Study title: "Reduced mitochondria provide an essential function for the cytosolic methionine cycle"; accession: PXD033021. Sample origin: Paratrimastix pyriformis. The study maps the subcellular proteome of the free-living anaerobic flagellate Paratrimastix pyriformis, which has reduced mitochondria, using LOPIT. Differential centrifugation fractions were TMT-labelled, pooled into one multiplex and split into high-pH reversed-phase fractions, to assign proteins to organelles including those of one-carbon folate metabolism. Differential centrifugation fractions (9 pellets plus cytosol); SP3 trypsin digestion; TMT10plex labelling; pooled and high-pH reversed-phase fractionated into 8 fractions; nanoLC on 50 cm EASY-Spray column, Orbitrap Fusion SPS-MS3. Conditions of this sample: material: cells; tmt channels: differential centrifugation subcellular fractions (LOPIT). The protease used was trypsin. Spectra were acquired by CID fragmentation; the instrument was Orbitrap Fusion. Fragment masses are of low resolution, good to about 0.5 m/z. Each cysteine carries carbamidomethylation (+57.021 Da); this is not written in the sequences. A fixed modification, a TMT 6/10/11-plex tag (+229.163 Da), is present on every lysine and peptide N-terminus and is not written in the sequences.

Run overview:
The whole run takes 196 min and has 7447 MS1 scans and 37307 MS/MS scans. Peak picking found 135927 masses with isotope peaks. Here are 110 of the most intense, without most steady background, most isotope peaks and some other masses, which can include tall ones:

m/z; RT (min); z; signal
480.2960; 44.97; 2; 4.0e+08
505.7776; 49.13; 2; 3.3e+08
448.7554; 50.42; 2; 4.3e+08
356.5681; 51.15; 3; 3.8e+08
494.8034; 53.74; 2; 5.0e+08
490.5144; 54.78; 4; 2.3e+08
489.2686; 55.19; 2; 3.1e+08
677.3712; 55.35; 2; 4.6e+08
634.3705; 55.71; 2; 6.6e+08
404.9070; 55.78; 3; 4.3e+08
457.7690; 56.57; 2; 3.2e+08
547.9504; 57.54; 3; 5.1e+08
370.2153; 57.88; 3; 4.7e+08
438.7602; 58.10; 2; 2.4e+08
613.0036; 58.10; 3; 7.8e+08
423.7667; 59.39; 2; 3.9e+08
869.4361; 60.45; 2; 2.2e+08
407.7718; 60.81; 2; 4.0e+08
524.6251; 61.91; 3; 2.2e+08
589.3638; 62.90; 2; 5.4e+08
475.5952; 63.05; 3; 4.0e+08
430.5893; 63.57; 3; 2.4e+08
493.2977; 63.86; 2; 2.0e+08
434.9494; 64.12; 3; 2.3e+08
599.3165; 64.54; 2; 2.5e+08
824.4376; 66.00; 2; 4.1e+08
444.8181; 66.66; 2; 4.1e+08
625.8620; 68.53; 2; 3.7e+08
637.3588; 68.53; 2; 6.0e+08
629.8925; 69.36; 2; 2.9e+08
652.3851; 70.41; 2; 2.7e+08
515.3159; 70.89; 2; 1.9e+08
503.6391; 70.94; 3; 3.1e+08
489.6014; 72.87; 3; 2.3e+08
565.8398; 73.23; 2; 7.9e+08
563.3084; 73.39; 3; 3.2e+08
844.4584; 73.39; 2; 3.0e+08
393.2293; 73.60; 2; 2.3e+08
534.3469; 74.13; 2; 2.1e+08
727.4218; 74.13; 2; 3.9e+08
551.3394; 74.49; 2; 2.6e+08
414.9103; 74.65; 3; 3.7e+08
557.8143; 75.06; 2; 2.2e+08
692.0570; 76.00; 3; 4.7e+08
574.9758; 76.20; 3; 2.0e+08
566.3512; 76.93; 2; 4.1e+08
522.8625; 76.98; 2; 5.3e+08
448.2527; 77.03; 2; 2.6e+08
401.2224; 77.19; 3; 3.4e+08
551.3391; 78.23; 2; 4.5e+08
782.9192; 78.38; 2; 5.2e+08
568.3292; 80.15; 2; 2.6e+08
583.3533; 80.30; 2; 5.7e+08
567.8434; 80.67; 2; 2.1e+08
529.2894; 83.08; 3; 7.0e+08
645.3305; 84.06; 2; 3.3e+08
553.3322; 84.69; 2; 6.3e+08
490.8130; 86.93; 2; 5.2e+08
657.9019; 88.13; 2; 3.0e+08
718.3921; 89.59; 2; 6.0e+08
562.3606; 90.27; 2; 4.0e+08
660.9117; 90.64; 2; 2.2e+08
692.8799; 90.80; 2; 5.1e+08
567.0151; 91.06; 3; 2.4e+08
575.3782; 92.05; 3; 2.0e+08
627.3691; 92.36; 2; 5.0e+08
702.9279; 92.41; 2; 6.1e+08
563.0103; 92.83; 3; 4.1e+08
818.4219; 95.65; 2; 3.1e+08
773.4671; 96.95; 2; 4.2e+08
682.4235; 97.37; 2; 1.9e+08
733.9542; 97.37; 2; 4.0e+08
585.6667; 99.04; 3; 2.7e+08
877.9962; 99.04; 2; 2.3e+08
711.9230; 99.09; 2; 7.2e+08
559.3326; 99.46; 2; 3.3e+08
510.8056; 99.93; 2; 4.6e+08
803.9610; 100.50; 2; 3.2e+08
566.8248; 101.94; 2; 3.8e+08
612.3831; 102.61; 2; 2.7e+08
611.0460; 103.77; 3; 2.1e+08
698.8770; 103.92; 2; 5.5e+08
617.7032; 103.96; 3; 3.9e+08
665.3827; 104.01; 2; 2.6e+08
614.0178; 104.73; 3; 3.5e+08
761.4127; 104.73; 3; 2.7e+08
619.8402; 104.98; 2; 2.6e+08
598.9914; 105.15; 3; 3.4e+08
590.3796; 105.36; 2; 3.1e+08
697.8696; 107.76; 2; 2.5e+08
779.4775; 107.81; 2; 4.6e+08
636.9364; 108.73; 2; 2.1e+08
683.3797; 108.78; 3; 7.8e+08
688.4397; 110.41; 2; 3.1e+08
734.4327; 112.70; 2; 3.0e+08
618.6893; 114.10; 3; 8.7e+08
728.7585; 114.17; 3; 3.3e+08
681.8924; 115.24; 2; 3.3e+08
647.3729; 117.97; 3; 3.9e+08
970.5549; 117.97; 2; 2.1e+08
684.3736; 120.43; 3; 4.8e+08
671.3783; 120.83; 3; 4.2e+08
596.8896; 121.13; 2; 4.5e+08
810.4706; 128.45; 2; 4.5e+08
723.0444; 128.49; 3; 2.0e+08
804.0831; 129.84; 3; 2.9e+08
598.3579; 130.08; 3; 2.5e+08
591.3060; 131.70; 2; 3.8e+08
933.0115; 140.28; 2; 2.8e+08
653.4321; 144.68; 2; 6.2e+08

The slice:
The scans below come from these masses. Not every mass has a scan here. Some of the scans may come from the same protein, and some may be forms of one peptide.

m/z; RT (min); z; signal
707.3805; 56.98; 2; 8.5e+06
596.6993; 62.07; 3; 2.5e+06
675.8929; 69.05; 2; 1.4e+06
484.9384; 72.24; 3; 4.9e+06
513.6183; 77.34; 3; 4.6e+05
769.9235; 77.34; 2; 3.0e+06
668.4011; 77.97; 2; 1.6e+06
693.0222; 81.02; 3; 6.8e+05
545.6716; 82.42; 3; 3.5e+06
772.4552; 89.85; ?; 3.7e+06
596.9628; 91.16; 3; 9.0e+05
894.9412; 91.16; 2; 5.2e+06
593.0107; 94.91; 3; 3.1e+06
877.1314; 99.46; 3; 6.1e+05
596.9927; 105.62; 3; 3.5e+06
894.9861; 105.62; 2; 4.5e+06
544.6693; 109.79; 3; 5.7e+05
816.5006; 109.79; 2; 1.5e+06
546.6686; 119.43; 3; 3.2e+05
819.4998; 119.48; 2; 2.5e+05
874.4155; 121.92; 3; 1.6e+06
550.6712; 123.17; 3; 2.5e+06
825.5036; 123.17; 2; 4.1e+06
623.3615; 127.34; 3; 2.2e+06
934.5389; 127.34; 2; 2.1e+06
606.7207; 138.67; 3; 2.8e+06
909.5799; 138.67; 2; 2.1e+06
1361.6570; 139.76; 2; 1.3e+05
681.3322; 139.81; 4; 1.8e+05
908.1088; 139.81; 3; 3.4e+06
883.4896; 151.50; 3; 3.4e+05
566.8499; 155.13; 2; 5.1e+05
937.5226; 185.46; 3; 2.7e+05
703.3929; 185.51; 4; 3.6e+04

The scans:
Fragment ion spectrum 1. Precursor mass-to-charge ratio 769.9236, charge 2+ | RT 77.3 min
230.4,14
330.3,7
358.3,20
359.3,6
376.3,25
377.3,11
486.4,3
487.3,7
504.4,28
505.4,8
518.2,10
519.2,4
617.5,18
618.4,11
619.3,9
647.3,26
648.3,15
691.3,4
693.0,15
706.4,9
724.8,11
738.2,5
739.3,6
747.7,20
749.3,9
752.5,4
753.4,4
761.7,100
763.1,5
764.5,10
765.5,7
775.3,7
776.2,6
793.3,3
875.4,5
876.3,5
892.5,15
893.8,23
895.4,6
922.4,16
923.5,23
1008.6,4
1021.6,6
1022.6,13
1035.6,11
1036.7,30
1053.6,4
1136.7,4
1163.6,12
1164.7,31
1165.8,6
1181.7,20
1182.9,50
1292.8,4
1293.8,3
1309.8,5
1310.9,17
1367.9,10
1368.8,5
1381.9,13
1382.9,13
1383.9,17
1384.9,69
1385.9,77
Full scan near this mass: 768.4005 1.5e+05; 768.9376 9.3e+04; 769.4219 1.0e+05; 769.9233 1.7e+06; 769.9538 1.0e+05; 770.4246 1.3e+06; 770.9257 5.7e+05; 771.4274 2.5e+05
Likeliest peptide: QCEQFLQK (99%)
Annotated peaks:
330.3,a1
358.3,b1
376.3,y1
486.4,y2-H2O
487.3,y2-NH3
504.4,y2
505.4,y2 13C
518.2,b2
519.2,b2 13C
617.5,y3
647.3,b3
764.5,y4
775.3,b4
892.5,y5
922.4,b5
1021.6,y6
1035.6,b6
1163.6,b7
1181.7,y7

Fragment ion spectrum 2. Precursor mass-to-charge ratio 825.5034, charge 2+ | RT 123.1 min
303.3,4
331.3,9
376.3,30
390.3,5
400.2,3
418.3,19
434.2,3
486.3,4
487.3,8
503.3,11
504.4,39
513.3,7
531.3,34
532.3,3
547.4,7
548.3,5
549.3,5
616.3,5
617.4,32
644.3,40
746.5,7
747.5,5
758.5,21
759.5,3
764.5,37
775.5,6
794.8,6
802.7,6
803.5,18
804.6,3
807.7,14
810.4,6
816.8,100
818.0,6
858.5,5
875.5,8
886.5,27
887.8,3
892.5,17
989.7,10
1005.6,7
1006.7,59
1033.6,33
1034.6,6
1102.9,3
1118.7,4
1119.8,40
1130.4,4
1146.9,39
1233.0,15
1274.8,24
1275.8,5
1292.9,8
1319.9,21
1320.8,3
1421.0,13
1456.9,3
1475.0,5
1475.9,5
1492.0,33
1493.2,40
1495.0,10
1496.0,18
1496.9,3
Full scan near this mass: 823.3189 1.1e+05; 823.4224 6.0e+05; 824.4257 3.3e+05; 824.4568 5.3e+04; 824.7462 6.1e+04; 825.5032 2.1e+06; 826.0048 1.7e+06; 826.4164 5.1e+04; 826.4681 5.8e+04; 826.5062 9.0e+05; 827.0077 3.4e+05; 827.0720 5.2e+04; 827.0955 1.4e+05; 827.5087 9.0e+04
Likeliest peptide: TSLLNQFIQK (99%)
Annotated peaks:
303.3,a1
331.3,b1
376.3,y1
390.3,a2
400.2,b2-H2O
418.3,b2
486.3,y2-H2O
487.3,y2-NH3
503.3,a3
504.4,y2
513.3,b3-H2O
531.3,b3
532.3,b3 13C
616.3,a4
617.4,y3
644.3,b4
746.5,y4-H2O
758.5,b5
759.5,b5 13C
764.5,y4
816.8,p-H2O 2+
858.5,a6
875.5,y5-NH3
886.5,b6
892.5,y5
989.7,y6-NH3
1005.6,a7
1006.7,y6
1033.6,b7
1034.6,b7 13C
1118.7,a8
1119.8,y7
1146.9,b8
1233.0,y8
1274.8,b9
1275.8,b9 13C
1319.9,y9
1320.8,y9 13C

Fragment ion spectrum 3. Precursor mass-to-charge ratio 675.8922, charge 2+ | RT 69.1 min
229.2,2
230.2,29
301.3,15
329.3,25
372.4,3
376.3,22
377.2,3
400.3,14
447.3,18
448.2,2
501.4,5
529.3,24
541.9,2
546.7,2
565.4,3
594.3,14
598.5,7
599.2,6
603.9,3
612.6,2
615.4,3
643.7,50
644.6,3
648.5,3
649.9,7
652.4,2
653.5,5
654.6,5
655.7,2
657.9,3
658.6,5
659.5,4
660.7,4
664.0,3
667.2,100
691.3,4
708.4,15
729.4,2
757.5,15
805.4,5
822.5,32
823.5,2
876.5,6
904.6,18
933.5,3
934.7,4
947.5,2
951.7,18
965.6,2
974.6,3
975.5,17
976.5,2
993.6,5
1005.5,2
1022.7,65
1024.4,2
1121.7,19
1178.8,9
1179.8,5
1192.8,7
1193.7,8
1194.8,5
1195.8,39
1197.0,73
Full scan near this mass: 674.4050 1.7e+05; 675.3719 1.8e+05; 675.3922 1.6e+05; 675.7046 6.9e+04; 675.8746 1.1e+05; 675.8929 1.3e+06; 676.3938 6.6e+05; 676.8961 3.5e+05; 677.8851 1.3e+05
Likeliest peptide: VAENNFAK (99%)
Annotated peaks:
301.3,a1
329.3,b1
372.4,a2
376.3,y1
377.2,y1 13C
400.3,b2
447.3,y2
448.2,y2 13C
501.4,a3
529.3,b3
594.3,y3
615.4,a4
667.2,p-H2O 2+
691.3,y4-NH3
708.4,y4
729.4,a5
757.5,b5
805.4,y5-NH3
822.5,y5
823.5,y5 13C
876.5,a6
904.6,b6
933.5,y6-H2O
947.5,a7
951.7,y6
975.5,b7
976.5,b7 13C
1005.5,y7-NH3
1022.7,y7

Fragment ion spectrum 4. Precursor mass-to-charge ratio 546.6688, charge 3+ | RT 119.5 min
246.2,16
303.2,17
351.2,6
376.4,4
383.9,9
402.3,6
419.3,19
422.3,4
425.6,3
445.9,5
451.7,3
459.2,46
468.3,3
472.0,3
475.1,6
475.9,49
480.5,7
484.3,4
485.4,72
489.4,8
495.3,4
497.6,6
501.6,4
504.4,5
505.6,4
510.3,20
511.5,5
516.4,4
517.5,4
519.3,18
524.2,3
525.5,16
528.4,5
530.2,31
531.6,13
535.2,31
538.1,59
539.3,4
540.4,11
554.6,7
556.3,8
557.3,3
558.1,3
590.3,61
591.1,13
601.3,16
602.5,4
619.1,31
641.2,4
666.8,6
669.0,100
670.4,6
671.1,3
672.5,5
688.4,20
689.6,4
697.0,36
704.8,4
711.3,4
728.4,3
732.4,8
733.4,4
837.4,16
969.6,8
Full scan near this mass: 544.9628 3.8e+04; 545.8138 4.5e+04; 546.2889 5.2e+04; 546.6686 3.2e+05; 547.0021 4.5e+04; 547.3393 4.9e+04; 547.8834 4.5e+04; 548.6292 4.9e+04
Likeliest peptide: AAALLPAISAAGVGAR (99%)
Annotated peaks:
246.2,y2
303.2,y3
383.9,b6 2+
402.3,y4
419.3,b7 2+
459.2,y5
475.9,b8 2+
485.4,y11 2+
510.3,b9-H2O 2+
519.3,b9 2+
530.2,y6
556.3,b4
557.3,b4 13C
590.3,b11 2+
601.3,y7
602.5,y7 13C
619.1,b12 2+
688.4,y8
697.0,b14 2+
837.4,b7
969.6,y11

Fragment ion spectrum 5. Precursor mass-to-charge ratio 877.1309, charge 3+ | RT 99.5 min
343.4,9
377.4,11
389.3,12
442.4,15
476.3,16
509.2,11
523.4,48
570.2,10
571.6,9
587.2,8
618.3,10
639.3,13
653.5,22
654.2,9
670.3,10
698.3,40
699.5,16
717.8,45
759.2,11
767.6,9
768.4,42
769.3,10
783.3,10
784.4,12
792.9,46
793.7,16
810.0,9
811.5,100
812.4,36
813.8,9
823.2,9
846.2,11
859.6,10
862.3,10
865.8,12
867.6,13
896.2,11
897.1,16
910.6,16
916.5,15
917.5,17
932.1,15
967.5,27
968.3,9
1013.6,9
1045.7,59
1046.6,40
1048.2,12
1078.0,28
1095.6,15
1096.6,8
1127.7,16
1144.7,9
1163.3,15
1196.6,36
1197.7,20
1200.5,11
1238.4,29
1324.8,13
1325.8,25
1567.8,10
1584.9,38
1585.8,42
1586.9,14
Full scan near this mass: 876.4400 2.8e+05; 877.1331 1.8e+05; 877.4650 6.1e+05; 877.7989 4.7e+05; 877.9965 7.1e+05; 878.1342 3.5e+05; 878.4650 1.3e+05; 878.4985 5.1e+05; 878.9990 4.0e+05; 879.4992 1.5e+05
Likeliest peptide: LVQQLPHPYQTQAQYEVAMR (99%)
Annotated peaks:
343.4,b1
442.4,b2
476.3,y4
523.4,b7 2+
570.2,b3
653.5,b9 2+
717.8,b10 2+
759.2,b11-H2O 2+
768.4,y6
769.3,y6 13C
792.9,y13 2+
811.5,b5
812.4,b5 13C
823.2,b12-H2O 2+
867.6,b13 2+
967.5,y8
968.3,y8 13C
1045.7,b7
1046.6,b7 13C
1078.0,b16 2+
1095.6,y9
1096.6,y9 13C
1196.6,y10
1197.7,y10 13C
1324.8,y11
1567.8,y13-NH3
1584.9,y13
1585.8,y13 13C

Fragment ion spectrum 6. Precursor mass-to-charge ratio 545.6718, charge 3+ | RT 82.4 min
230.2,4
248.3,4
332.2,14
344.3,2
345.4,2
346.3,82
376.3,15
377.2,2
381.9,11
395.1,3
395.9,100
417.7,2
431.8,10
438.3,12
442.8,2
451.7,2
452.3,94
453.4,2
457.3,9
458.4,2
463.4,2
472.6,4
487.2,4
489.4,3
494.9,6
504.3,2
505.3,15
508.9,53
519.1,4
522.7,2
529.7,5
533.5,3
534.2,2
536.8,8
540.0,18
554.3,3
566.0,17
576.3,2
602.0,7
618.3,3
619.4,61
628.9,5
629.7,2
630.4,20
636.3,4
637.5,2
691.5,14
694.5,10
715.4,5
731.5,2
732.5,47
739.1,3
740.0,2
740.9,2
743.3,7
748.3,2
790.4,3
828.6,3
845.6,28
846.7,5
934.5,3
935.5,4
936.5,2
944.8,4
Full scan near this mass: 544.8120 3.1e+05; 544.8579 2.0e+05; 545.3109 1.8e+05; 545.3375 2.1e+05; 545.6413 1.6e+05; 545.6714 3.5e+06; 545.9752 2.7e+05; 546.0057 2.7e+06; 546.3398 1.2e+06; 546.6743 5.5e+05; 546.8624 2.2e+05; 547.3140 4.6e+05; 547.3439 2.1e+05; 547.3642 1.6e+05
Likeliest peptide: NLPHVIINEK (99%)
Annotated peaks:
344.3,b1
346.3,b4 2+
376.3,y1
377.2,y1 13C
395.9,b5 2+
452.3,b6 2+
457.3,b2
458.4,b2 13C
505.3,y2
508.9,b7 2+
540.0,p-H2O 3+
566.0,b8 2+
619.4,y3
630.4,b9 2+
691.5,b4
732.5,y4
845.6,y5
846.7,y5 13C
944.8,y6

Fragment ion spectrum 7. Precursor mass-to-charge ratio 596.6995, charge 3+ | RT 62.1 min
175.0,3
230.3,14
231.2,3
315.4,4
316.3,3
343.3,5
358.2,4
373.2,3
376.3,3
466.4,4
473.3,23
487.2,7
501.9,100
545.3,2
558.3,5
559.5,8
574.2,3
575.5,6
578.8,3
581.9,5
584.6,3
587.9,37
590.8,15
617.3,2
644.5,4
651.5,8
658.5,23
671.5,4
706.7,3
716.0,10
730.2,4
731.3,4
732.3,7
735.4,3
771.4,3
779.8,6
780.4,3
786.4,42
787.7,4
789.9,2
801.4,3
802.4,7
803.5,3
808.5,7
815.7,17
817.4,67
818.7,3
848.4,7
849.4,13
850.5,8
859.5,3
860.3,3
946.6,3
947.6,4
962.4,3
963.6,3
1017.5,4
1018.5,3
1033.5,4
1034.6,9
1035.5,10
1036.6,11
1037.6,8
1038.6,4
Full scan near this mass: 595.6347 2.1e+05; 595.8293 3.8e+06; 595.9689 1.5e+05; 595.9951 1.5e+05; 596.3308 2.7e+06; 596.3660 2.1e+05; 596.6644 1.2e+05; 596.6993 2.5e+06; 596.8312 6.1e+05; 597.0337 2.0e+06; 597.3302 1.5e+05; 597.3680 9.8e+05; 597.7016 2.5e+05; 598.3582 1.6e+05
Likeliest peptide: QEAIDATKPK (99%)
Annotated peaks:
358.2,b1
376.3,y1
473.3,y2
487.2,b2
501.9,y5 2+
558.3,b3
559.5,y6 2+
590.8,p-H2O 3+
651.5,y8 2+
658.5,b8 2+
671.5,b4
716.0,y9 2+
786.4,b5

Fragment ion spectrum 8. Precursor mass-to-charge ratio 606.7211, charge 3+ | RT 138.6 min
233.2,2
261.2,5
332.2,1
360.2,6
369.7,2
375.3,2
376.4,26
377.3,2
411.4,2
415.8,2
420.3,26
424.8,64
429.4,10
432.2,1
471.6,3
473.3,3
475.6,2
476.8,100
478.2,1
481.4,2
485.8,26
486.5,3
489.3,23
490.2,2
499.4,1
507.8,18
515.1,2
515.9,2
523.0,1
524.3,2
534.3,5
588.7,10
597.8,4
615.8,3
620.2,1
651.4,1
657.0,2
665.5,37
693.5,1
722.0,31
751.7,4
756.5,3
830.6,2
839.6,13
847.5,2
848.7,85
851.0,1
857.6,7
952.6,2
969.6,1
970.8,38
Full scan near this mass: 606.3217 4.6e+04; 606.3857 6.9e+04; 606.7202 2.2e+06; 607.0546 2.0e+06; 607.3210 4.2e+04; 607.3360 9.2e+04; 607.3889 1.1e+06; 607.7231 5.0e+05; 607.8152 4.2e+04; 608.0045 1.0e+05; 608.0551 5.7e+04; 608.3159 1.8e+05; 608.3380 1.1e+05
Likeliest peptide: GIVGTVTIPYVLK (99%)
Annotated peaks:
376.4,y1
377.3,y1 13C
420.3,b7-H2O 2+
424.8,y5 2+
429.4,b7 2+
476.8,b8-H2O 2+
485.8,b8 2+
489.3,y2
490.2,y2 13C
588.7,y3
665.5,b11 2+
722.0,b12 2+
751.7,y4
756.5,b6
839.6,b7-H2O
848.7,y5
857.6,b7
970.8,b8

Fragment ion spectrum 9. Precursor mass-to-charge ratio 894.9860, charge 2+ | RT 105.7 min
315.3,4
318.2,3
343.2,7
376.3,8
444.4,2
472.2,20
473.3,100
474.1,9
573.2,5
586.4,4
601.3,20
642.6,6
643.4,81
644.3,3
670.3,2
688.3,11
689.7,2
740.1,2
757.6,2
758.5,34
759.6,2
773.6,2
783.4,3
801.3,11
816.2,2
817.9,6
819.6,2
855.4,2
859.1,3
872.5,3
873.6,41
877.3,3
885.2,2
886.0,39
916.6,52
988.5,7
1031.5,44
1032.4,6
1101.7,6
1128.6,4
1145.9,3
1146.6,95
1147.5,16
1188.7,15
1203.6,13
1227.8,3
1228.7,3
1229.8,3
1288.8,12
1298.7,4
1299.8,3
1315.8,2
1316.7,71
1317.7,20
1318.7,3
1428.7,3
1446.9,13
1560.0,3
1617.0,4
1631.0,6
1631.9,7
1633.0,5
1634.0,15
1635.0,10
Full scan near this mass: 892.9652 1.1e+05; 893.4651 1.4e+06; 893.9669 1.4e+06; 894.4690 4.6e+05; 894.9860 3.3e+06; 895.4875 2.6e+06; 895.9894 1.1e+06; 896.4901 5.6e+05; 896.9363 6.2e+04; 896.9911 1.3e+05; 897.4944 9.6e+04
Likeliest peptide: IEESLDDDGLPK (99%)
Annotated peaks:
315.3,a1
343.2,b1
376.3,y1
444.4,a2
472.2,b2
473.3,y2
586.4,y3
601.3,b3
643.4,y4
644.3,y4 13C
670.3,b4-H2O
688.3,b4
758.5,y5
759.6,y5 13C
773.6,a5
783.4,b5-H2O
801.3,b5
855.4,y6-H2O
873.6,y6
886.0,p-H2O 2+
916.6,b6
988.5,y7
1031.5,b7
1032.4,b7 13C
1101.7,y8
1128.6,b8-H2O
1146.6,b8
1147.5,b8 13C
1188.7,y9
1203.6,b9
1288.8,a10
1298.7,b10-H2O
1316.7,b10
1428.7,y11-H2O
1446.9,y11

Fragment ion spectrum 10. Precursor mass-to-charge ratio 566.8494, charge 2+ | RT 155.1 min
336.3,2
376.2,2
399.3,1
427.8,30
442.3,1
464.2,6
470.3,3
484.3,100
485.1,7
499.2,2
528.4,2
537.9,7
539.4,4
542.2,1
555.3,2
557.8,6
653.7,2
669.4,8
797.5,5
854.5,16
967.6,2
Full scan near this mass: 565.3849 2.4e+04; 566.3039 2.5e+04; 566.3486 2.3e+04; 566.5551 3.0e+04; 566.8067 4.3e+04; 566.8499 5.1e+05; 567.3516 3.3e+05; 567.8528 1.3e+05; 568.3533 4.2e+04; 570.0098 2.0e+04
Likeliest peptide: LVGAVQGLF (99%)
Annotated peaks:
442.3,b2
464.2,y4
557.8,p-H2O 2+
669.4,b5
797.5,b6
854.5,b7
967.6,b8

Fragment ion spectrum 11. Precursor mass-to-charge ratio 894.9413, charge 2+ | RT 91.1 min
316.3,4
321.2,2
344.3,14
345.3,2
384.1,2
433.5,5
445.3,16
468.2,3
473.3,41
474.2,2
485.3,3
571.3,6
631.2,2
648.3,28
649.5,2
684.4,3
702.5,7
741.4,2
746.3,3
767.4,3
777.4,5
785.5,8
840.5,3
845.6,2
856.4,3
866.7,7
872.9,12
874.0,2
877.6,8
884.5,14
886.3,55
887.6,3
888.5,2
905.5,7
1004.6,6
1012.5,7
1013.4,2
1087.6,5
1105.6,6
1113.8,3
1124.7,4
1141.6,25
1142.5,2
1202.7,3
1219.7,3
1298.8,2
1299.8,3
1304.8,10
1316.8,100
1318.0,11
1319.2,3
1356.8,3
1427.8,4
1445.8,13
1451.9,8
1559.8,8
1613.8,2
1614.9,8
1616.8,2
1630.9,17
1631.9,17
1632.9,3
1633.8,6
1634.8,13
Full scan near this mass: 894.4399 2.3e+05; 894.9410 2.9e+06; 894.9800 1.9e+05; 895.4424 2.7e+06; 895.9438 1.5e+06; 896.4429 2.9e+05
Likeliest peptide: NEPNTVQEYFYR (99%)
Annotated peaks:
316.3,a1
321.2,y2-NH3
344.3,b1
445.3,a2
473.3,b2
474.2,b2 13C
485.3,y3
648.3,y4
649.5,y4 13C
684.4,b4
767.4,b5-H2O
777.4,y5
785.5,b5
866.7,b6-H2O
884.5,b6
886.3,p-H2O 2+
887.6,y6-H2O
905.5,y6
1004.6,y7
1012.5,b7
1013.4,b7 13C
1087.6,y8-H2O
1105.6,y8
1124.7,b8-NH3
1141.6,b8
1142.5,b8 13C
1202.7,y9-NH3
1219.7,y9
1298.8,y10-H2O
1299.8,y10-NH3
1304.8,b9
1316.8,y10
1318.0,y10 13C
1427.8,y11-H2O
1445.8,y11
1451.9,b10
1614.9,b11

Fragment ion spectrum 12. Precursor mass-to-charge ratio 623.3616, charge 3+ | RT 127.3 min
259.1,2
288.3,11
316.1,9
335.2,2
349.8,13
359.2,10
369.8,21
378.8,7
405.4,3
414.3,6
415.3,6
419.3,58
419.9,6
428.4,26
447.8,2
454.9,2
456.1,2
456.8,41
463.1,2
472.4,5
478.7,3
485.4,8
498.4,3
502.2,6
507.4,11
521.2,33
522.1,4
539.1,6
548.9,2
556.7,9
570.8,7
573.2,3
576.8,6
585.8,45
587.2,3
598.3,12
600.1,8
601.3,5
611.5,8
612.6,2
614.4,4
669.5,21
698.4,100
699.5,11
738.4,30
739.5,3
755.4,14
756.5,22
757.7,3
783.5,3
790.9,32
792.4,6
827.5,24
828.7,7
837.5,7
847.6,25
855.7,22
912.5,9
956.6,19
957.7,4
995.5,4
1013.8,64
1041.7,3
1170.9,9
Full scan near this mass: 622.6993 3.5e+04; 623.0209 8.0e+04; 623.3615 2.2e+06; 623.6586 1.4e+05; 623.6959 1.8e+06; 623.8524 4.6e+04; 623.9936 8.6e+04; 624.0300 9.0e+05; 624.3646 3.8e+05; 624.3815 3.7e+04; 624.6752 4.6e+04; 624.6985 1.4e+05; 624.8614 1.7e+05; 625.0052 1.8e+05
Likeliest peptide: ALALASVGEEPELALR (99%)
Annotated peaks:
288.3,y2
349.8,y6 2+
359.2,y3
414.3,b2
428.4,b7 2+
447.8,b8-H2O 2+
456.8,b8 2+
472.4,y4
478.7,y8 2+
485.4,b3
507.4,y9 2+
521.2,b9 2+
556.7,y10 2+
585.8,b10 2+
598.3,b4
600.1,y11 2+
669.5,b5
698.4,y6
699.5,y6 13C
738.4,b6-H2O
739.5,b6-H2O 13C
755.4,b13 2+
756.5,b6
790.9,b14 2+
827.5,y7
828.7,y7 13C
837.5,b7-H2O
847.6,b15 2+
855.7,b7
912.5,b8
956.6,y8
957.7,y8 13C
995.5,y9-H2O
1041.7,b9

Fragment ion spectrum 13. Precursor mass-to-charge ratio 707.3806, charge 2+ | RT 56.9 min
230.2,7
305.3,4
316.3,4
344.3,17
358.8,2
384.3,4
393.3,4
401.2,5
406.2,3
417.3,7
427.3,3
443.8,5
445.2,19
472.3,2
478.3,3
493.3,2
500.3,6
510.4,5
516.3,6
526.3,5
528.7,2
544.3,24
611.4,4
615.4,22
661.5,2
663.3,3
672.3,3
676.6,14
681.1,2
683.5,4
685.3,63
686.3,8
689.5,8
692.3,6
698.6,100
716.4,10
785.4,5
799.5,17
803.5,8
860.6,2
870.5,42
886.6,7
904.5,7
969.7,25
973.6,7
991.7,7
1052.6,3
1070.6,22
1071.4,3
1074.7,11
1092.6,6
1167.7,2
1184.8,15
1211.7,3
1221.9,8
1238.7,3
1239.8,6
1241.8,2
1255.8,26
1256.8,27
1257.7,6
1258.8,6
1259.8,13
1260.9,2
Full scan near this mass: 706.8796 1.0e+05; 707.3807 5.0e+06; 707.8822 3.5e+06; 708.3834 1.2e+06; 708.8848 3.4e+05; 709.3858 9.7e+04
Likeliest peptide: NTVATSTSTFR (99%)
Annotated peaks:
305.3,y2-NH3
316.3,a1
344.3,b1
406.2,y3-NH3
417.3,a2
427.3,b2-H2O
445.2,b2
493.3,y4-NH3
510.4,y4
516.3,a3
526.3,b3-H2O
544.3,b3
611.4,y5
615.4,b4
716.4,b5
785.4,b6-H2O
799.5,y7
803.5,b6
870.5,y8
886.6,b7-H2O
904.5,b7
969.7,y9
973.6,b8-H2O
991.7,b8
1052.6,y10-H2O
1070.6,y10
1071.4,y10 13C
1074.7,b9-H2O
1092.6,b9
1211.7,a10
1239.8,b10

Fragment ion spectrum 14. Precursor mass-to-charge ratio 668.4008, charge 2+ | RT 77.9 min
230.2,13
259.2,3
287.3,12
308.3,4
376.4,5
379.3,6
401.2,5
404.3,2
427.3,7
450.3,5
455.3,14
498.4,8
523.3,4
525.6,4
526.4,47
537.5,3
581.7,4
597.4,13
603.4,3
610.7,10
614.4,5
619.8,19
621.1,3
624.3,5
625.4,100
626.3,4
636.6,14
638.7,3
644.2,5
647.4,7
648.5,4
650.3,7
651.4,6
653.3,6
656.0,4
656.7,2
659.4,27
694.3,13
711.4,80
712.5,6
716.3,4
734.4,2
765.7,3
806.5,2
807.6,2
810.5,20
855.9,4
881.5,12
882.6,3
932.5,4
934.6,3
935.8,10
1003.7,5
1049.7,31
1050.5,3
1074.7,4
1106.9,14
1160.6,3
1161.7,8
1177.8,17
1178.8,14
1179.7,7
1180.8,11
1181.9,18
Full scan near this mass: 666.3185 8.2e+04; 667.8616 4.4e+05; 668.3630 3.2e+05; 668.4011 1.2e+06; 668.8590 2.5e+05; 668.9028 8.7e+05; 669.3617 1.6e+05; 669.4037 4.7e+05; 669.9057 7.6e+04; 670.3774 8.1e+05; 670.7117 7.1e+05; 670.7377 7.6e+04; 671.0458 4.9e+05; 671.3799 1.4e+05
Likeliest peptide: GPAAVPPLAASR (99%)
Annotated peaks:
259.2,a1
287.3,b1
404.3,y4
427.3,a3
455.3,b3
498.4,a4
526.4,b4
597.4,a5 or y6-NH3
614.4,y6
625.4,b5
626.3,b5 13C
659.4,p-H2O 2+
711.4,y7
712.5,y7 13C
810.5,y8
881.5,y9
882.6,y9 13C
932.5,b8
934.6,y10-H2O
1003.7,b9
1049.7,y11
1050.5,y11 13C
1074.7,b10
1161.7,b11

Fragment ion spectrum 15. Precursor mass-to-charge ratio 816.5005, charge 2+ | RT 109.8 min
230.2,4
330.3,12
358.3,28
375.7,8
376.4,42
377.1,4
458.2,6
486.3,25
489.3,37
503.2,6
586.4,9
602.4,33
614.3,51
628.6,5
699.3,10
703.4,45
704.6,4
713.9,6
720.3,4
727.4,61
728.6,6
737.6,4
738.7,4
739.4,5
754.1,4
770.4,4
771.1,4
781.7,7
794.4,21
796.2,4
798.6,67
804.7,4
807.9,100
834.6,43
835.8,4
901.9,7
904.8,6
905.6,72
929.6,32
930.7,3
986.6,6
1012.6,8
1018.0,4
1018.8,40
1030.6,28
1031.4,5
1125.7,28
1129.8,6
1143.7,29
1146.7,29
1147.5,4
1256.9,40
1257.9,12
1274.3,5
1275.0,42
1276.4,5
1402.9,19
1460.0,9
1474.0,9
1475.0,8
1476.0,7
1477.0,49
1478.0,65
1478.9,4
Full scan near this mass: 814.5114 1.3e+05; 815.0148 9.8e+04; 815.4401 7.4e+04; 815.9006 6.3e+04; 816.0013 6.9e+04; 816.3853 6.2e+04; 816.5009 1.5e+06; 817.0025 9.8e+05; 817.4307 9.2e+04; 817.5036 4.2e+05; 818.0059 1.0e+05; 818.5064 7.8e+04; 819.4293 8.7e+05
Likeliest peptide: QQQLAMTLLK (99%)
Annotated peaks:
330.3,a1
358.3,b1
376.4,y1
458.2,a2
486.3,b2
489.3,y2
586.4,a3
602.4,y3
614.3,b3
703.4,y4
704.6,y4 13C
727.4,b4
798.6,b5
807.9,p-H2O 2+
834.6,y5
905.6,y6
929.6,b6
930.7,b6 13C
1012.6,b7-H2O
1018.8,y7
1030.6,b7
1031.4,b7 13C
1125.7,b8-H2O
1129.8,y8-NH3
1143.7,b8
1146.7,y8
1147.5,y8 13C
1256.9,b9
1257.9,b9 13C
1275.0,y9

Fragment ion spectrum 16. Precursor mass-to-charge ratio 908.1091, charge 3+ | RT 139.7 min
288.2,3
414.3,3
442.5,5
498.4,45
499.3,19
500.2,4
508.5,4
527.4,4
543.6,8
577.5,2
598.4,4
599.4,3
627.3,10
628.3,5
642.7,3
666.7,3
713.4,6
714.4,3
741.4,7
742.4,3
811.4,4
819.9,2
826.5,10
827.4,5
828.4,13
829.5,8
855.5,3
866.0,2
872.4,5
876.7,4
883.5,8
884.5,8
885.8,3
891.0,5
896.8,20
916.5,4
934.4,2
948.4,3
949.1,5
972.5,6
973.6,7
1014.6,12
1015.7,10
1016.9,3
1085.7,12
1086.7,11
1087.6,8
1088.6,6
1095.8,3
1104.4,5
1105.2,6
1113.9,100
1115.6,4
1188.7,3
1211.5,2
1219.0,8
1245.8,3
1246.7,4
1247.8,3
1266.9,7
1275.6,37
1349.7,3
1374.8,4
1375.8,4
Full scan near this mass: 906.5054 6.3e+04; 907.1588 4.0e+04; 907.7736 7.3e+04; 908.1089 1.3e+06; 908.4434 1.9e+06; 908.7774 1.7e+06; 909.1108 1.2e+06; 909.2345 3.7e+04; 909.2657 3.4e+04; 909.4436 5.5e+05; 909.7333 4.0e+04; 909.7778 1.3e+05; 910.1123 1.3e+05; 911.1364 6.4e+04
Likeliest peptide: ALLADLGMACECTDGSSNEPLIR (99%)
Annotated peaks:
288.2,y2
414.3,b2
498.4,y4
527.4,b3
598.4,b4
627.3,y5
628.3,y5 13C
713.4,b5
714.4,b5 13C
741.4,y6
742.4,y6 13C
826.5,b6
827.4,b6 13C
828.4,y7
829.5,y7 13C
883.5,b7
949.1,y17 2+
972.5,y9
1014.6,b8
1085.7,b9
1188.7,y11
1211.5,y22 2+
1245.8,b10
1374.8,b11

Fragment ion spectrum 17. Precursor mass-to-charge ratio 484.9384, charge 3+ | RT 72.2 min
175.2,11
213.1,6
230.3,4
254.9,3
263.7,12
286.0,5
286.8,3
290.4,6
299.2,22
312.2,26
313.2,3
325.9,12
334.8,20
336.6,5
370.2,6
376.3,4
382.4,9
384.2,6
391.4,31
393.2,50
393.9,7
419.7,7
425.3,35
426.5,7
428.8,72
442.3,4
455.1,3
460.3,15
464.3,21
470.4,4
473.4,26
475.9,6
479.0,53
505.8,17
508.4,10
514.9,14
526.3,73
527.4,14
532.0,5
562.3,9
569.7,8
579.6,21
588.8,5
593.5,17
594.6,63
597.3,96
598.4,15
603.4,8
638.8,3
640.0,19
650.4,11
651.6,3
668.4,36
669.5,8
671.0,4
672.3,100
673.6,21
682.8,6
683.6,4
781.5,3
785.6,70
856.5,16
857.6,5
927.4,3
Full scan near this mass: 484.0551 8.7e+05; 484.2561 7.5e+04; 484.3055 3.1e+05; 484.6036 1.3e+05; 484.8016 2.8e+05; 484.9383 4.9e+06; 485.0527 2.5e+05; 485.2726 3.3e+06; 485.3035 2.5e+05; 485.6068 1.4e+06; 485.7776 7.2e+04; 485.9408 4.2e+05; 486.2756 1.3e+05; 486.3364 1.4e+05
Likeliest peptide: ETPDLAATLHR (99%)
Annotated peaks:
175.2,y1
213.1,y3 2+
263.7,y4 2+
299.2,y5 2+
312.2,y2
334.8,y6 2+
382.4,y7-H2O 2+
384.2,b5-H2O 2+
391.4,y7 2+
393.2,b5 2+
419.7,b6-H2O 2+
425.3,y3
426.5,y3 13C
428.8,b6 2+
442.3,b2-H2O
460.3,b2
464.3,b7 2+
479.0,p-H2O 3+
505.8,b8-H2O 2+
508.4,y4-H2O
514.9,b8 2+
526.3,y4
527.4,y4 13C
562.3,b9-H2O 2+
597.3,y5
598.4,y5 13C
640.0,b10 2+
650.4,y6-H2O
651.6,y6-H2O 13C
668.4,y6
669.5,y6 13C
672.3,b4
781.5,y7
856.5,b6
857.6,b6 13C
927.4,b7

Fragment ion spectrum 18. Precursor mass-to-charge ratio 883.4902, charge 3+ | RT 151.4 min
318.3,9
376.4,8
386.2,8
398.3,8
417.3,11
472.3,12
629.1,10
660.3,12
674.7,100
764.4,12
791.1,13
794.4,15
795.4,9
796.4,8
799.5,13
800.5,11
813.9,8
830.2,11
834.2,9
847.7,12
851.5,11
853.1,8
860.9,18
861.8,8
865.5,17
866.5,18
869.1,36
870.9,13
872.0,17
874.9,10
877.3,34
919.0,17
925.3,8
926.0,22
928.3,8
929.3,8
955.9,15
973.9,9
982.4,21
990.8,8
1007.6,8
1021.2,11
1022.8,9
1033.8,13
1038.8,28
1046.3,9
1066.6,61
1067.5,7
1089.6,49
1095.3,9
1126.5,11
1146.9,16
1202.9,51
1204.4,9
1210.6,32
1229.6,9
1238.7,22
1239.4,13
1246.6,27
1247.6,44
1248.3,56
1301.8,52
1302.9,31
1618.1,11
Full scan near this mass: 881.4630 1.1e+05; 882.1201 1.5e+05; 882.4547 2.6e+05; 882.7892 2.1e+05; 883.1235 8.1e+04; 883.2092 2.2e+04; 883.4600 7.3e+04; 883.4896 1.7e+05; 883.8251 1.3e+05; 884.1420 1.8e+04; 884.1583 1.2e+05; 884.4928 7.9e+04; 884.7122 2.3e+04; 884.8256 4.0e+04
Likeliest peptide: PACGFDLKPYLELLTPEAR (99%)
Annotated peaks:
398.3,b2
472.3,y4
674.7,b8 2+
799.5,y7
830.2,y12 2+
860.9,b11 2+
877.3,b6
925.3,b12 2+
982.4,b13 2+
990.8,b7
1038.8,b14 2+
1046.3,y16 2+
1089.6,b15 2+
1126.5,y17 2+
1301.8,y11
1302.9,y11 13C

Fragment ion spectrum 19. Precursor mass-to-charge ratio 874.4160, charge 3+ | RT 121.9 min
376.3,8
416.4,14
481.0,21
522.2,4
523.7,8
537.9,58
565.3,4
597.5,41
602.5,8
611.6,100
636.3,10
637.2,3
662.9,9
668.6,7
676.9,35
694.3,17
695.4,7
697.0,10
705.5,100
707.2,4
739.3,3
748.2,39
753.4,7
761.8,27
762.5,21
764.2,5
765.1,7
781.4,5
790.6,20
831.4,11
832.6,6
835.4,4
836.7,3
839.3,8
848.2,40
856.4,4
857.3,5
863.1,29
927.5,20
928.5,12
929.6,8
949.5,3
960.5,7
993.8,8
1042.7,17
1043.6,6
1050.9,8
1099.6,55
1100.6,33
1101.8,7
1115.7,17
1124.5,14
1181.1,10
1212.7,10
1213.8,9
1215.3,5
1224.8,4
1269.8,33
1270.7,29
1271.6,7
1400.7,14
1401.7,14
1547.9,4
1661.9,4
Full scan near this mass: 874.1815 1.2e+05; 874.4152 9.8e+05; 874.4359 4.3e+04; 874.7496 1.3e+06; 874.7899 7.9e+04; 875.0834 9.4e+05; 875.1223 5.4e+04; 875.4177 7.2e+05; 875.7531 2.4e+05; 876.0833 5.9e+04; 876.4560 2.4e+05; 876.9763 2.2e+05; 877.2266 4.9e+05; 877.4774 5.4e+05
Likeliest peptide: TAYEHENFMGLGDYQNFLSR (99%)
Annotated peaks:
416.4,b5 2+
481.0,b6 2+
537.9,b7 2+
565.3,b3
611.6,b8 2+
636.3,y5
637.2,y5 13C
676.9,b9 2+
694.3,b4
695.4,b4 13C
705.5,b10 2+
761.8,b11 2+
781.4,b12-H2O 2+
790.6,b12 2+
831.4,b5 or y14 2+
839.3,b13-H2O 2+ or b13-NH3 2+
848.2,b13 2+
927.5,y7
928.5,y7 13C
960.5,b6
993.8,b15 2+
1042.7,y8
1043.6,y8 13C
1050.9,b16 2+
1099.6,y9
1100.6,y9 13C
1124.5,b17 2+
1212.7,y10
1213.8,y10 13C
1269.8,y11
1270.7,y11 13C
1400.7,y12
1401.7,y12 13C
1547.9,y13
1661.9,y14

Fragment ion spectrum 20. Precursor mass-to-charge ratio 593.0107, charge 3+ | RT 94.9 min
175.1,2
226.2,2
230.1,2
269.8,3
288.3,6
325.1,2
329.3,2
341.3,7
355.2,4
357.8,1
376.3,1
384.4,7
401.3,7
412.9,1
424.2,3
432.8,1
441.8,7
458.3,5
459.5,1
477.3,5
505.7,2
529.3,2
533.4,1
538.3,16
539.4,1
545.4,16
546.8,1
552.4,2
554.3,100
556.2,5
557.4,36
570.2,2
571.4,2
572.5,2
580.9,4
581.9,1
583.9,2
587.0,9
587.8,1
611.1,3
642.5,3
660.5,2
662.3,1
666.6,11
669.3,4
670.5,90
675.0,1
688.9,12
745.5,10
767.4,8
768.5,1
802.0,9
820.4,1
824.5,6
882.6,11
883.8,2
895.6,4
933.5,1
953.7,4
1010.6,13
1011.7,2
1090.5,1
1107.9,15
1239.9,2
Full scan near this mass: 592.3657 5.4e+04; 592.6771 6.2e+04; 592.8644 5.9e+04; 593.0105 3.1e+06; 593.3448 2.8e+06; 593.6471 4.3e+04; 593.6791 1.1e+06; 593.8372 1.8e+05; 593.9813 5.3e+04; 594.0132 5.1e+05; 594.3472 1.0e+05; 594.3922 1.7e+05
Likeliest peptide: VEVLPGADTQHILR (99%)
Annotated peaks:
175.1,y1
269.8,y4 2+
288.3,y2
401.3,y3
441.8,y7 2+
458.3,b2
459.5,b2 13C
477.3,y8 2+
529.3,a3
538.3,y4
539.4,y4 13C
545.4,y10-H2O 2+
554.3,y10 2+
557.4,b3
587.0,p-H2O 3+
611.1,y11 2+
642.5,a4
666.6,y5
670.5,b4
688.9,b11 2+
745.5,b12 2+
767.4,y6 or b5
802.0,b13 2+
824.5,b6
882.6,y7
895.6,b7
953.7,y8
1010.6,b8 or y9
1107.9,y10
1239.9,b10

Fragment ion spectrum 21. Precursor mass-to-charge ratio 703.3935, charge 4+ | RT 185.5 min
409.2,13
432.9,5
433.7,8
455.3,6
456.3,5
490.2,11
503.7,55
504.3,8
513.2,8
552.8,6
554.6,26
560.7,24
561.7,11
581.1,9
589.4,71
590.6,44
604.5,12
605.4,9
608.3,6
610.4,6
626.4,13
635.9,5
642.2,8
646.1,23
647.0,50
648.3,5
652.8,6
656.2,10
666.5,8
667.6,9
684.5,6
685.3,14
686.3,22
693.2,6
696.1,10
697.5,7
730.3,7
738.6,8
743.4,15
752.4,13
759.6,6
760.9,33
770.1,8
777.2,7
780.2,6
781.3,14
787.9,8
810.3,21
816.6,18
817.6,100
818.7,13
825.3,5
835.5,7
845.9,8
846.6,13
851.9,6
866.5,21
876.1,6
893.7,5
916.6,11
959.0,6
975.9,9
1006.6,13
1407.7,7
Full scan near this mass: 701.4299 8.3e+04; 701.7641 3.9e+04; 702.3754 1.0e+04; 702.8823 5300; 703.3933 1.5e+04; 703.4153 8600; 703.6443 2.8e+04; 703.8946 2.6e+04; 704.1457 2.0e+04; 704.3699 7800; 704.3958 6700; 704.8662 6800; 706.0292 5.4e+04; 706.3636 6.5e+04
Likeliest peptide: LIPLAELEALDLLGNPVSDQAAYR (99%)
Annotated peaks:
409.2,y3
455.3,y8 2+
503.7,y9 2+
560.7,y10 2+
589.4,y11 2+
608.3,y5
646.1,y12 2+
647.0,b10 2+
666.5,b4
760.9,b12 2+
810.3,y7
816.6,y15 2+
817.6,b13 2+
845.9,b14 2+
851.9,y16 2+
866.5,b6
916.6,y17 2+
1006.6,y9
1407.7,b11

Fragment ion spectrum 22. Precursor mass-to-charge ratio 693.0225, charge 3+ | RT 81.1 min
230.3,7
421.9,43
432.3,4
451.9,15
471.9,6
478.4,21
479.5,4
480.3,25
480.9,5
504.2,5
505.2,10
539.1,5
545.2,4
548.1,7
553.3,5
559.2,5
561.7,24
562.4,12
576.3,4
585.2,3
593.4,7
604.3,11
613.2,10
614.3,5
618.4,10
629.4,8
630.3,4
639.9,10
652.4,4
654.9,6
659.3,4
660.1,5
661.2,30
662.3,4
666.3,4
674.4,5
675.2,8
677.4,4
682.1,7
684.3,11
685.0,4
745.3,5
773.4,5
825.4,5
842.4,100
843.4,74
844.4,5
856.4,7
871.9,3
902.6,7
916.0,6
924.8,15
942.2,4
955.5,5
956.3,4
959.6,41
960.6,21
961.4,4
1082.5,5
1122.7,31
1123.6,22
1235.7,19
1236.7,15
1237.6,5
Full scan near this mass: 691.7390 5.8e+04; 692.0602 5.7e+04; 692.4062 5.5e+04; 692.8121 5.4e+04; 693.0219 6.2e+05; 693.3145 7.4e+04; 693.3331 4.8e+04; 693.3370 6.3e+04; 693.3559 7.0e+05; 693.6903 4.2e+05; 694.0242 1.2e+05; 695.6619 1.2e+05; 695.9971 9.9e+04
Likeliest peptide: AMINNEGYIPAAVHHPN (99%)
Annotated peaks:
230.3,y2
421.9,y8 2+
432.3,b2
451.9,b6 2+
478.4,y9 2+
480.3,b7 2+
504.2,y4
561.7,b8 2+
618.4,b9 2+
674.4,y6
773.4,b5
842.4,y8
902.6,b6
924.8,b15 2+
955.5,y9
956.3,y9 13C
959.6,b7
960.6,b7 13C
1122.7,b8
1123.6,b8 13C
1235.7,b9
1236.7,b9 13C

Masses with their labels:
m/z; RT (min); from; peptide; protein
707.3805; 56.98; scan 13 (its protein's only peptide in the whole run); NTVATSTSTFR; VWFA domain-containing protein (A0ABQ8UX80) (rests on one peptide)
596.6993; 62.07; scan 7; QEAIDATKPK; Small-subunit processome (A0ABQ8UCZ9)
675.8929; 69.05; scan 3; VAENNFAK; N-alpha-acetyltransferase 25 (A0ABQ8UIZ6)
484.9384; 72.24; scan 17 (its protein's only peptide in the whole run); ETPDLAATLHR; Uncharacterized protein (A0ABQ8UR65) (rests on one peptide)
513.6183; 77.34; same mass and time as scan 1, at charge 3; QCEQFLQK; N-alpha-acetyltransferase 25 (A0ABQ8UIZ6)
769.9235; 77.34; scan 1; QCEQFLQK; N-alpha-acetyltransferase 25 (A0ABQ8UIZ6)
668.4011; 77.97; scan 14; GPAAVPPLAASR; Cation efflux protein transmembrane domain-containing protein (A0ABQ8UG05)
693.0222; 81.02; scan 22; AMINNEGYIPAAVHHPN; Protein kinase domain-containing protein (A0ABQ8UAX5)
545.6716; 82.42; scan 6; NLPHVIINEK; Small-subunit processome (A0ABQ8UCZ9)
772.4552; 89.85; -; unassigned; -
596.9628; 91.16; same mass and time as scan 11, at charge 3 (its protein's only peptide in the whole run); NEPNTVQEYFYR; Uncharacterized protein (A0ABQ8UD55) (rests on one peptide)
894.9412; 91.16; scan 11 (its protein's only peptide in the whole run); NEPNTVQEYFYR; Uncharacterized protein (A0ABQ8UD55) (rests on one peptide)
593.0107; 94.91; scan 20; VEVLPGADTQHILR; Cation efflux protein transmembrane domain-containing protein (A0ABQ8UG05)
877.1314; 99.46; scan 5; LVQQLPHPYQTQAQYEVAMR; Small-subunit processome (A0ABQ8UCZ9)
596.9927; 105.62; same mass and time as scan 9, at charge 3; IEESLDDDGLPK; DNA-directed RNA polymerase (A0ABQ8U5V8)
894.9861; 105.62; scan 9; IEESLDDDGLPK; DNA-directed RNA polymerase (A0ABQ8U5V8)
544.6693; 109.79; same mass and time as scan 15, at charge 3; QQQLAMTLLK; N-alpha-acetyltransferase 25 (A0ABQ8UIZ6)
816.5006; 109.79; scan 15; QQQLAMTLLK; N-alpha-acetyltransferase 25 (A0ABQ8UIZ6)
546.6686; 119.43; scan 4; AAALLPAISAAGVGAR; N-alpha-acetyltransferase 25 (A0ABQ8UIZ6)
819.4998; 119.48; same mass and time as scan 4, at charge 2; AAALLPAISAAGVGAR; N-alpha-acetyltransferase 25 (A0ABQ8UIZ6)
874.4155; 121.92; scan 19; TAYEHENFMGLGDYQNFLSR; N-alpha-acetyltransferase 25 (A0ABQ8UIZ6)
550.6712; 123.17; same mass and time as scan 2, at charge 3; TSLLNQFIQK; Ras-related protein Rab-7A (A0ABQ8UVA7)
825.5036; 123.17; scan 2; TSLLNQFIQK; Ras-related protein Rab-7A (A0ABQ8UVA7)
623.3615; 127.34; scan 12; ALALASVGEEPELALR; N-alpha-acetyltransferase 25 (A0ABQ8UIZ6)
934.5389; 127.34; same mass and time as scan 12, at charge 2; ALALASVGEEPELALR; N-alpha-acetyltransferase 25 (A0ABQ8UIZ6)
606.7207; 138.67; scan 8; GIVGTVTIPYVLK; DNA-directed RNA polymerase (A0ABQ8U5V8)
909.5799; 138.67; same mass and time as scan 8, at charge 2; GIVGTVTIPYVLK; DNA-directed RNA polymerase (A0ABQ8U5V8)
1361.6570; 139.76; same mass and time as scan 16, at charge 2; ALLADLGMACECTDGSSNEPLIR; Protein kinase domain-containing protein (A0ABQ8UAX5)
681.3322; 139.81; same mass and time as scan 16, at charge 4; ALLADLGMACECTDGSSNEPLIR; Protein kinase domain-containing protein (A0ABQ8UAX5)
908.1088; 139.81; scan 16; ALLADLGMACECTDGSSNEPLIR; Protein kinase domain-containing protein (A0ABQ8UAX5)
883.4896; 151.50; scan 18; PACGFDLKPYLELLTPEAR; N-alpha-acetyltransferase 25 (A0ABQ8UIZ6)
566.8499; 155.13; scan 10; LVGAVQGLF; N-alpha-acetyltransferase 25 (A0ABQ8UIZ6)
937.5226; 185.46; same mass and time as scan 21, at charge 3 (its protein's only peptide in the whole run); LIPLAELEALDLLGNPVSDQAAYR; Acidic leucine-rich nuclear phosphoprotein 32 family member E (A0ABQ8UCU1) (rests on one peptide)
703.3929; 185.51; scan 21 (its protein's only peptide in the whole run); LIPLAELEALDLLGNPVSDQAAYR; Acidic leucine-rich nuclear phosphoprotein 32 family member E (A0ABQ8UCU1) (rests on one peptide)

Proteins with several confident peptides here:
- Scans 1, 3, 4, 10, 12, 15, 18 and 19: 8 peptides of N-alpha-acetyltransferase 25 (PAPYR_5013, A0ABQ8UIZ6). These scans cover residues 27-34, 46-61, 119-136, 394-412, 771-790, 1071-1079 and 1082-1097 of its 1157 residues.
- Scans 5, 6 and 7: 3 peptides of Small-subunit processome (PAPYR_8964, A0ABQ8UCZ9). These scans cover residues 543-552, 623-632 and 641-660 of its 742 residues.
- Scans 8 and 9: 2 peptides of DNA-directed RNA polymerase (PAPYR_10498, A0ABQ8U5V8). These scans cover residues 391-402 and 704-716 of its 736 residues.
- Scans 14 and 20: 2 peptides of Cation efflux protein transmembrane domain-containing protein (PAPYR_6165, A0ABQ8UG05). These scans cover residues 153-164 and 712-725 of its 1046 residues.
- Scans 16 and 22: 2 peptides of Protein kinase domain-containing protein (PAPYR_9050, A0ABQ8UAX5). These scans cover residues 150-166 and 272-294 of its 499 residues.